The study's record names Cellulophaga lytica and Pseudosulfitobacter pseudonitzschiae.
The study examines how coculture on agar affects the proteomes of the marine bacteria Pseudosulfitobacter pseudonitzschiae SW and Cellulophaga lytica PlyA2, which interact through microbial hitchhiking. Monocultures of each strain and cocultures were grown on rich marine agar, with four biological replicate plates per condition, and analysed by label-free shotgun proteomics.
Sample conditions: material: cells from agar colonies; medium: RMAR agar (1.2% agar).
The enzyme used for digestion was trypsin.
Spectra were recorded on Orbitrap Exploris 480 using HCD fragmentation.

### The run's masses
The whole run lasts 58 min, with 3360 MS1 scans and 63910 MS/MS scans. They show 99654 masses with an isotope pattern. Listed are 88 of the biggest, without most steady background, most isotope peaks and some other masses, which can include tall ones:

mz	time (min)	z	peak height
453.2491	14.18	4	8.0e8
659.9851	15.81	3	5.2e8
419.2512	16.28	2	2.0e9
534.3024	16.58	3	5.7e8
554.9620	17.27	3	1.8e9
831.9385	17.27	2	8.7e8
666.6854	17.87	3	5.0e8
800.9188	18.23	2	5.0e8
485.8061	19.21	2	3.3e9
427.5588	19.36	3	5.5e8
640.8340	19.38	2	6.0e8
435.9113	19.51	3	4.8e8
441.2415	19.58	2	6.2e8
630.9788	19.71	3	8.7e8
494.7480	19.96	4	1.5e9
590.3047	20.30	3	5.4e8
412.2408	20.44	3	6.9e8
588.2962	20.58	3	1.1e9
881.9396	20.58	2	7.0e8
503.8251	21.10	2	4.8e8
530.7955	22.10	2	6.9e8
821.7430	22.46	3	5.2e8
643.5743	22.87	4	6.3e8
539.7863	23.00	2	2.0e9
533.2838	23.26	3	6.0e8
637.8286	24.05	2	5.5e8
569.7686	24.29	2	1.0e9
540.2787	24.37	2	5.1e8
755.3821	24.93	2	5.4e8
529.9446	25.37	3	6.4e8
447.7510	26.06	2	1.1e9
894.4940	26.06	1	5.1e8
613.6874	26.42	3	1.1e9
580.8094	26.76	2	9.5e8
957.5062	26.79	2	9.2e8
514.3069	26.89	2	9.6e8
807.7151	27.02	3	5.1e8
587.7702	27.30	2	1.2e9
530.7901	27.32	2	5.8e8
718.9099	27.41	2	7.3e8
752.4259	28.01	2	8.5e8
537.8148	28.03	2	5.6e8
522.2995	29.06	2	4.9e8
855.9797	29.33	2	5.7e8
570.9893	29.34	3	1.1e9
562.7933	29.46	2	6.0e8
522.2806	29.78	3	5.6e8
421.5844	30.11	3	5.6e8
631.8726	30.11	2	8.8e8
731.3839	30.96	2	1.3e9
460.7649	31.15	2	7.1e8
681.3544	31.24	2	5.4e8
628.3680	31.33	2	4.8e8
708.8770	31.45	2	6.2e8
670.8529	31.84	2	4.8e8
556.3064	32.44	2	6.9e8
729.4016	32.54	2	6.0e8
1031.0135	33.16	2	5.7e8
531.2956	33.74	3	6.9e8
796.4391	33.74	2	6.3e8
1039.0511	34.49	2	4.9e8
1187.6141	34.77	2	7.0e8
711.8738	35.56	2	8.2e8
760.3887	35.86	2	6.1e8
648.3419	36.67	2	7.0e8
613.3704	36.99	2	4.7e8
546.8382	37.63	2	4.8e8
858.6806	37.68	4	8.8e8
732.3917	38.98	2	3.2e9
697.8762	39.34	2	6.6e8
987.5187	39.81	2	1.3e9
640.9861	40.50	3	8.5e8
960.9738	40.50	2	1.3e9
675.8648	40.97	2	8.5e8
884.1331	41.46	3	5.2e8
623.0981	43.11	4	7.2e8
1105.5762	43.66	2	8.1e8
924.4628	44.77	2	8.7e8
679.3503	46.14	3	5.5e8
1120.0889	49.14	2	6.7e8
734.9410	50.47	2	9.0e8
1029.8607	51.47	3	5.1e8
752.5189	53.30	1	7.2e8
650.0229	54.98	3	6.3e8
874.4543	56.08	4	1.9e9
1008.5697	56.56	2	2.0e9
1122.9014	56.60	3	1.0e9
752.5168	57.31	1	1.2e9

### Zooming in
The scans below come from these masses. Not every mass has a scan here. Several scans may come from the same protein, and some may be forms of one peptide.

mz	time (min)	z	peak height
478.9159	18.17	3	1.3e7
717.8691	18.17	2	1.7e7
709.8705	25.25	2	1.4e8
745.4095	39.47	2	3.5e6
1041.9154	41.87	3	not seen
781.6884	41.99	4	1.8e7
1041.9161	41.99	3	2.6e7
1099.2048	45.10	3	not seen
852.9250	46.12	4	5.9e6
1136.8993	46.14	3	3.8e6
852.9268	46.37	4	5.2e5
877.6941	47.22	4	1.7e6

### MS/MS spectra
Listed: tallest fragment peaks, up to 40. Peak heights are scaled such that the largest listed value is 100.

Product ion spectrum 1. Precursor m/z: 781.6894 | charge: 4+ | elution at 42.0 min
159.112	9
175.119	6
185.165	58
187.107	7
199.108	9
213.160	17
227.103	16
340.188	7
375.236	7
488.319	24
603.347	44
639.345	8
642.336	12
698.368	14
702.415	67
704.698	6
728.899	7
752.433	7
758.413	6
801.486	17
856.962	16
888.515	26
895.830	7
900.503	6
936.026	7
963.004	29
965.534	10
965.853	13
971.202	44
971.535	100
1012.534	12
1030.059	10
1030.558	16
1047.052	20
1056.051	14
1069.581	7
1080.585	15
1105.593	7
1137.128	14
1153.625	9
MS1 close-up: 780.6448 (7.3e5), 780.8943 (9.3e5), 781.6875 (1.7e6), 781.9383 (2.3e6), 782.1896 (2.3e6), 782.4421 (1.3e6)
Peptide matches:
1. VIPELNGKLTGMAFRVPTPDVSVVDLTVR (very strong)
Protein: Glyceraldehyde-3-phosphate dehydrogenase (Celly_2598, F0R9S0)
Explained peaks:
* 159.11 = VS-CO internal
* 175.12 = y1
* 185.17 = a2
* 187.11 = VS internal
* 199.11 = PT internal
* 213.16 = b2
* 227.10 = PE internal
* 340.19 = IPE internal
* 375.24 = y3
* 488.32 = y4
* 603.35 = y5
* 639.35 = PELNGK internal
* 642.34 = y12-NH3++
* 702.42 = y6
* 758.41 = y21+++
* 801.49 = y7
* 888.52 = y8
* 895.83 = y25+++
* 900.50 = y16++
* 936.03 = y17++
* 971.20 = y27+++
* 971.54 = y27+++ isotope
* 1030.06 = y19++
* 1030.56 = y19++ isotope
* 1080.59 = y20++
* 1137.13 = y21++
* 1153.63 = b22-NH3++

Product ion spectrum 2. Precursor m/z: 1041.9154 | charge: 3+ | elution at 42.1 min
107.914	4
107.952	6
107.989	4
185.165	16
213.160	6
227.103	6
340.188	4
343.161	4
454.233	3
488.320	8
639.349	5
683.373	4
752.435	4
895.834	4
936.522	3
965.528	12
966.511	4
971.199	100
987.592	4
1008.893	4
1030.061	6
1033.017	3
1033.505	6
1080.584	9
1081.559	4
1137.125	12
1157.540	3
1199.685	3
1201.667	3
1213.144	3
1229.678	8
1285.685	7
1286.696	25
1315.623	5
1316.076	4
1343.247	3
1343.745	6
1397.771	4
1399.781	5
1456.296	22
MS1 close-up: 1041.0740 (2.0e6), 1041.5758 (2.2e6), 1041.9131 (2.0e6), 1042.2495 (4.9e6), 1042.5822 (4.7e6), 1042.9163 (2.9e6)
Same neutral mass as scan 1, at another charge and at about the same time. Recurring here: that scan's b2, y4, y19++, y20++, y21++ and y27+++.
Peptide matches:
1. VIPELNGKLTGMAFRVPTPDVSVVDLTVR (strong)
Protein: Glyceraldehyde-3-phosphate dehydrogenase (Celly_2598, F0R9S0)
Explained peaks:
* 185.17 = a2
* 213.16 = b2
* 340.19 = IPE internal
* 454.23 = PELN internal
* 488.32 = y4
* 639.35 = PELNGK internal
* 971.20 = y27+++
* 987.59 = y9
* 1008.89 = y28+++
* 1030.06 = y19++
* 1080.58 = y20++
* 1137.13 = y21++
* 1199.69 = y11
* 1229.68 = y23++
* 1286.70 = y24++
* 1343.25 = y25++
* 1343.75 = y25++ isotope
* 1397.77 = y13
* 1456.30 = y27++

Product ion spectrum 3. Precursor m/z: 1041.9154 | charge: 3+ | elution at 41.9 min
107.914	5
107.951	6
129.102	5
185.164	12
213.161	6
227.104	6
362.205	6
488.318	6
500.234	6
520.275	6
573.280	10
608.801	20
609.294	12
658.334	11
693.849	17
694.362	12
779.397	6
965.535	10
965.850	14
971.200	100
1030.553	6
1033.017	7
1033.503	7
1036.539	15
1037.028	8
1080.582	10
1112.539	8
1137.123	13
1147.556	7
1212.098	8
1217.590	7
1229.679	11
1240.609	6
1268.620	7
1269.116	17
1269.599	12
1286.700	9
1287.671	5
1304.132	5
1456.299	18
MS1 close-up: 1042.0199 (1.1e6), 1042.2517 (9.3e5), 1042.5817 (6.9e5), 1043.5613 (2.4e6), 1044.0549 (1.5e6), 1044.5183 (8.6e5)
The same precursor as scan 2 and at about the same time. Shared peaks include scan 2's b2, y4, y20++, y21++, y23++, y24++, y27++ and y27+++.
Peptide matches:
1. VIPELNGKLTGMAFRVPTPDVSVVDLTVR (weak)
Protein: Glyceraldehyde-3-phosphate dehydrogenase (Celly_2598, F0R9S0), if the peptide is right
Explained peaks:
* 185.16 = a2
* 213.16 = b2
* 488.32 = y4
* 971.20 = y27+++
* 1080.58 = y20++
* 1137.12 = y21++
* 1229.68 = y23++
* 1286.70 = y24++
* 1456.30 = y27++

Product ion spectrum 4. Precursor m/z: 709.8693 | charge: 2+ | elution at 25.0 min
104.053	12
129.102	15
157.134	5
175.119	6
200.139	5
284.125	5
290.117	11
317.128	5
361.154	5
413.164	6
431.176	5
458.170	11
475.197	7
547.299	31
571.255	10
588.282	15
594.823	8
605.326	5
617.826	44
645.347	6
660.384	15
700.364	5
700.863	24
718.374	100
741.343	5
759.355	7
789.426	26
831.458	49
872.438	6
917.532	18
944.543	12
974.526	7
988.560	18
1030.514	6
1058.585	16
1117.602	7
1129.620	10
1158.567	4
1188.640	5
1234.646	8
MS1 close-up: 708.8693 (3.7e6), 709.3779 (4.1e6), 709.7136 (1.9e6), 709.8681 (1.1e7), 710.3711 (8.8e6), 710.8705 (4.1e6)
Peptide matches:
1. SAMANIIPSSTGAAK (strong)
Protein: Glyceraldehyde-3-phosphate dehydrogenase (Celly_2598, F0R9S0)
Explained peaks:
* 104.05 = imm. M
* 129.10 = y1-H2O
* 200.14 = y2-H2O
* 290.12 = b3
* 317.13 = MAN internal
* 361.15 = b4
* 458.17 = b5-NH3
* 475.20 = b5
* 571.26 = b6-NH3
* 588.28 = b6
* 700.36 = y8-H2O
* 700.86 = precursor-H2O++
* 718.37 = y8
* 831.46 = y9
* 944.54 = y10
* 1058.59 = y11
* 1129.62 = y12

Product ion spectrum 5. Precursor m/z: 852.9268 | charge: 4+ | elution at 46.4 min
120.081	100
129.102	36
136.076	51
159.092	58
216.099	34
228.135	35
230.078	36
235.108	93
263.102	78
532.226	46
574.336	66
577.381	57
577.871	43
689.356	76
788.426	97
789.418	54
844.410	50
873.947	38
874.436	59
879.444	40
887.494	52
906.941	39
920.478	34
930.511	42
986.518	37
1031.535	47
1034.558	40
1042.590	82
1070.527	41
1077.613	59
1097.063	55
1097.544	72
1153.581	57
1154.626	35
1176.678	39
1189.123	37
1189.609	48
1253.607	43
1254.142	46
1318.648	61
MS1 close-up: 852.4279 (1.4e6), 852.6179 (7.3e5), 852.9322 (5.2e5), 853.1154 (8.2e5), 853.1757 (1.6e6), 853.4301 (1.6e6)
Peptide matches:
1. LNDNFGIEEALMTTIHASTSTQFVVDSPSRK (strong)
Protein: Glyceraldehyde-3-phosphate dehydrogenase (Celly_2598, F0R9S0)
Explained peaks:
* 120.08 = imm. F
* 129.10 = y1-H2O
* 228.14 = b2
* 574.34 = y5
* 689.36 = y6
* 788.43 = y7
* 873.95 = y16++
* 887.49 = y8
* 1031.54 = y19++
* 1034.56 = y9
* 1097.06 = y20++
* 1153.58 = y21++
* 1189.12 = y22++

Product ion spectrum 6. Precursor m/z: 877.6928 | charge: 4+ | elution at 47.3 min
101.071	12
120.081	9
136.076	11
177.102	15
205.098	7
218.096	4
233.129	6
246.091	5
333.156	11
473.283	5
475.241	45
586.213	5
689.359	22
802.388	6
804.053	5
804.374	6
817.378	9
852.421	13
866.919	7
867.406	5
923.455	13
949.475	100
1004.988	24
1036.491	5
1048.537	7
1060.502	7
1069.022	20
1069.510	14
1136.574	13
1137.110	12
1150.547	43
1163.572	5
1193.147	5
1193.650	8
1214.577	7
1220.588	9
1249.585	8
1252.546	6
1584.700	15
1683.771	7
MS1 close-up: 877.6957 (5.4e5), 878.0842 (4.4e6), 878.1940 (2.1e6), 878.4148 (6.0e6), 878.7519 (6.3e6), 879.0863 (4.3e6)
Peptide matches:
1. VLNDNFGIEEALMTTIHASTSTQFVVDSPSRK (weak)
Protein: Glyceraldehyde-3-phosphate dehydrogenase (Celly_2598, F0R9S0), if the peptide is right
Explained peaks:
* 101.07 = imm. Q
* 120.08 = imm. F
* 689.36 = y6

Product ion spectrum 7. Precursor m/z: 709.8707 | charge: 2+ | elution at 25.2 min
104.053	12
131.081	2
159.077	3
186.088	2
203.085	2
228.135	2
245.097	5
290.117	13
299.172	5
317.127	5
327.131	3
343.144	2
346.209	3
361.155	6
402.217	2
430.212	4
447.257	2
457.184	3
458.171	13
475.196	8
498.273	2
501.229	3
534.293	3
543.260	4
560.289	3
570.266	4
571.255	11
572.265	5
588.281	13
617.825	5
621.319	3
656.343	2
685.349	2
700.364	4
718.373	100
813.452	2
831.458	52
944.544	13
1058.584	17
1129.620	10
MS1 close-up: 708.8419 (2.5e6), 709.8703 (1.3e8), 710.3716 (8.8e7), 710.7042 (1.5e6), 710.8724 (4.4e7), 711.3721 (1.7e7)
The same precursor as scan 4 and at about the same time. The peaks in common include that scan's b4, b5, b6, y8, y9, y10, y11 and y12.
Peptide matches:
1. SAMANIIPSSTGAAK (very strong)
Protein: Glyceraldehyde-3-phosphate dehydrogenase (Celly_2598, F0R9S0)
Explained peaks:
* 104.05 = imm. M
* 131.08 = a2
* 159.08 = b2
* 186.09 = AN internal
* 203.09 = AM internal
* 228.14 = NI internal
* 290.12 = b3
* 299.17 = ANI internal
* 317.13 = MAN internal
* 343.14 = b4-H2O
* 346.21 = y4
* 361.16 = b4
* 430.21 = MANI internal
* 447.26 = y5
* 457.18 = b5-H2O
* 458.17 = b5-NH3
* 475.20 = b5
* 501.23 = PSSTGA internal
* 534.29 = y6
* 560.29 = a6
* 570.27 = b6-H2O
* 571.26 = b6-NH3
* 588.28 = b6
* 621.32 = y7
* 700.36 = y8-H2O
* 718.37 = y8
* 813.45 = y9-H2O
* 831.46 = y9
* 944.54 = y10
* 1058.58 = y11
* 1129.62 = y12

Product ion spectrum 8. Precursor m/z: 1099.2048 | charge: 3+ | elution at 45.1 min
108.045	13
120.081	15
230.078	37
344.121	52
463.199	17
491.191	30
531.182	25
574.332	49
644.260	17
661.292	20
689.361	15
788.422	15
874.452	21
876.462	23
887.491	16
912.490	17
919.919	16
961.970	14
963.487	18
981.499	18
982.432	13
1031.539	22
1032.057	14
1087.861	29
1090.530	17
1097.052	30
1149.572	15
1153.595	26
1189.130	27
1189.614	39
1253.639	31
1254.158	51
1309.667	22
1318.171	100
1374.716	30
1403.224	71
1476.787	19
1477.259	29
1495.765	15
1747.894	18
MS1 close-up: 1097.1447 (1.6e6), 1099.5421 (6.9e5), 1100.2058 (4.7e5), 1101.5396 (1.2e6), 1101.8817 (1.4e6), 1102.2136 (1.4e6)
Against scan 5, this peptide measures about 113.09 Da lighter. The peaks in common include that scan's y5, y6, y7, y8, y19++, y20++, y21++ and y22++.
Peptide matches:
1. NDNFGIEEALMTTIHASTSTQFVVDSPSRK (strong)
Protein: Glyceraldehyde-3-phosphate dehydrogenase (Celly_2598, F0R9S0)
Explained peaks:
* 120.08 = imm. F
* 230.08 = b2
* 344.12 = b3
* 491.19 = b4
* 531.18 = b5-NH3
* 574.33 = y5
* 644.26 = b6-NH3
* 661.29 = b6
* 689.36 = y6
* 788.42 = y7
* 887.49 = y8
* 1031.54 = y19++
* 1097.05 = y20++
* 1153.60 = y21++
* 1189.13 = y22++
* 1253.64 = y23++
* 1309.67 = y24-NH3++
* 1318.17 = y24++
* 1374.72 = y25++
* 1403.22 = y26++

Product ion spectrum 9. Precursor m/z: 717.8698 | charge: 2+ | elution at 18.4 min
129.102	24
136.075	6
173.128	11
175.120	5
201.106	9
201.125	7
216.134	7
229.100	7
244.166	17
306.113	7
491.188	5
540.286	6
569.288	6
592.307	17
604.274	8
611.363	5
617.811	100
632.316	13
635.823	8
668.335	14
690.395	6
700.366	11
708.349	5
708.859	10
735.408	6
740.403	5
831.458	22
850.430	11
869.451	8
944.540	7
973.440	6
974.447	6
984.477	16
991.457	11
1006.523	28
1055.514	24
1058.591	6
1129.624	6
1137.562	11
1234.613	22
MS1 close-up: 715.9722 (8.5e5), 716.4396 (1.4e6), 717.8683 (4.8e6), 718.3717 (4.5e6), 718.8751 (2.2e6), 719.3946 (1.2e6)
Peptide matches:
1. VTPMGVDYAKEPK (strong)
Protein: DNA helicase RecQ (Celly_0030, F0RFC3)
Explained peaks:
* 129.10 = y1-H2O
* 136.08 = imm. Y
* 173.13 = a2
* 201.11 = PM-CO internal
* 201.13 = b2
* 229.10 = PM internal
* 244.17 = y2
* 569.29 = y10++
* 617.81 = y11++
* 668.34 = y12++
* 708.86 = precursor-H2O++
* 735.41 = y6
* 850.43 = y7
* 1006.52 = y9
* 1137.56 = y10
* 1234.61 = y11

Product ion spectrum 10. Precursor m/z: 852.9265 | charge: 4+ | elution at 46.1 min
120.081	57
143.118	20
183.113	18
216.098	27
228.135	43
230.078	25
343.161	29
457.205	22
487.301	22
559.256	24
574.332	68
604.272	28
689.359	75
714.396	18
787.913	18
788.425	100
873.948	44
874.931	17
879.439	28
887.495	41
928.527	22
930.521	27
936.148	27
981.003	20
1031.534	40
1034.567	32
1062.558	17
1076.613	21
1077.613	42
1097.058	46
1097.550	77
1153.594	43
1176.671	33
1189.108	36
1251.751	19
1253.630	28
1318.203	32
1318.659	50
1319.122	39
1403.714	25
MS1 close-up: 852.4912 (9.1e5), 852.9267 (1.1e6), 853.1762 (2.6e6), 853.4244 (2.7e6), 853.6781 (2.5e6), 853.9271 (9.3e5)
The same precursor as scan 5 and at about the same time. Shared peaks include scan 5's y7, y8, y9, y16++, y19++, y20++, y21++ and y22++.
Peptide matches:
1. LNDNFGIEEALMTTIHASTSTQFVVDSPSRK (very strong)
Protein: Glyceraldehyde-3-phosphate dehydrogenase (Celly_2598, F0R9S0)
Explained peaks:
* 120.08 = imm. F
* 228.14 = b2
* 230.08 = ND internal
* 343.16 = b3
* 457.21 = b4
* 487.30 = y4
* 574.33 = y5
* 604.27 = b5
* 689.36 = y6
* 788.43 = y7
* 873.95 = y16++
* 887.50 = y8
* 981.00 = y18++
* 1031.53 = y19++
* 1034.57 = y9
* 1097.06 = y20++
* 1097.55 = y20++ isotope
* 1153.59 = y21++
* 1189.11 = y22++
* 1253.63 = y23++

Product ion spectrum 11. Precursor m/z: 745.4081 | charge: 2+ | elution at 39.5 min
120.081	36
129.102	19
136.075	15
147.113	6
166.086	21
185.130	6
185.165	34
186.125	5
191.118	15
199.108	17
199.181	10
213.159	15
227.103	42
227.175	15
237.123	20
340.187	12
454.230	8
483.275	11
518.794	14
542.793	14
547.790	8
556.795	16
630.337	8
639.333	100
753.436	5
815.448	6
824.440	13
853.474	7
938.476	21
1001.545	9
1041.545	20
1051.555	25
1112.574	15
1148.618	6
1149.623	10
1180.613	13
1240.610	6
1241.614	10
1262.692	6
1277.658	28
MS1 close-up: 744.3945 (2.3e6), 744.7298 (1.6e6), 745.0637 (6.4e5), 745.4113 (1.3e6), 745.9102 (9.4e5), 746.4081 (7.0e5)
Peptide matches:
1. VIPELNGKLTGMAF (very strong)
Protein: Glyceraldehyde-3-phosphate dehydrogenase (Celly_2598, F0R9S0)
Explained peaks:
* 120.08 = imm. F
* 166.09 = y1
* 185.17 = a2
* 186.13 = GK internal
* 199.11 = PE-CO internal
* 213.16 = b2
* 227.10 = PE internal
* 237.12 = y2
* 340.19 = IPE internal
* 454.23 = PELN internal
* 639.33 = y12++
* 824.44 = y8
* 938.48 = y9
* 1051.56 = y10
* 1180.61 = y11
* 1277.66 = y12

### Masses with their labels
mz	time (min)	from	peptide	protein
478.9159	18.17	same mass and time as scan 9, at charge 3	VTPMGVDYAKEPK	DNA helicase RecQ (F0RFC3)
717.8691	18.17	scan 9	VTPMGVDYAKEPK	DNA helicase RecQ (F0RFC3)
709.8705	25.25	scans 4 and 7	SAMANIIPSSTGAAK	Glyceraldehyde-3-phosphate dehydrogenase (F0R9S0)
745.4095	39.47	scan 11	VIPELNGKLTGMAF	Glyceraldehyde-3-phosphate dehydrogenase (F0R9S0)
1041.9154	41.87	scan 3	VIPELNGKLTGMAFRVPTPDVSVVDLTVR (uncertain)	Glyceraldehyde-3-phosphate dehydrogenase (F0R9S0), if the peptide is right
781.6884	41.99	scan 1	VIPELNGKLTGMAFRVPTPDVSVVDLTVR	Glyceraldehyde-3-phosphate dehydrogenase (F0R9S0)
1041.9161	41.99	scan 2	VIPELNGKLTGMAFRVPTPDVSVVDLTVR	Glyceraldehyde-3-phosphate dehydrogenase (F0R9S0)
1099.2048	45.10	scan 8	NDNFGIEEALMTTIHASTSTQFVVDSPSRK	Glyceraldehyde-3-phosphate dehydrogenase (F0R9S0)
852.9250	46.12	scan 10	LNDNFGIEEALMTTIHASTSTQFVVDSPSRK	Glyceraldehyde-3-phosphate dehydrogenase (F0R9S0)
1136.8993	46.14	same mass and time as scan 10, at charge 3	LNDNFGIEEALMTTIHASTSTQFVVDSPSRK	Glyceraldehyde-3-phosphate dehydrogenase (F0R9S0)
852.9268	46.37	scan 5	LNDNFGIEEALMTTIHASTSTQFVVDSPSRK	Glyceraldehyde-3-phosphate dehydrogenase (F0R9S0)
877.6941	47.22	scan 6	VLNDNFGIEEALMTTIHASTSTQFVVDSPSRK (uncertain)	Glyceraldehyde-3-phosphate dehydrogenase (F0R9S0), if the peptide is right

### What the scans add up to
- Scans 1, 2, 4, 5, 7, 8, 10 and 11: 5 peptides of Glyceraldehyde-3-phosphate dehydrogenase (Celly_2598, F0R9S0). These scans cover residues 163-193, 200-214 and 219-247 of its 333 residues. Scans 3 and 6 may belong here too.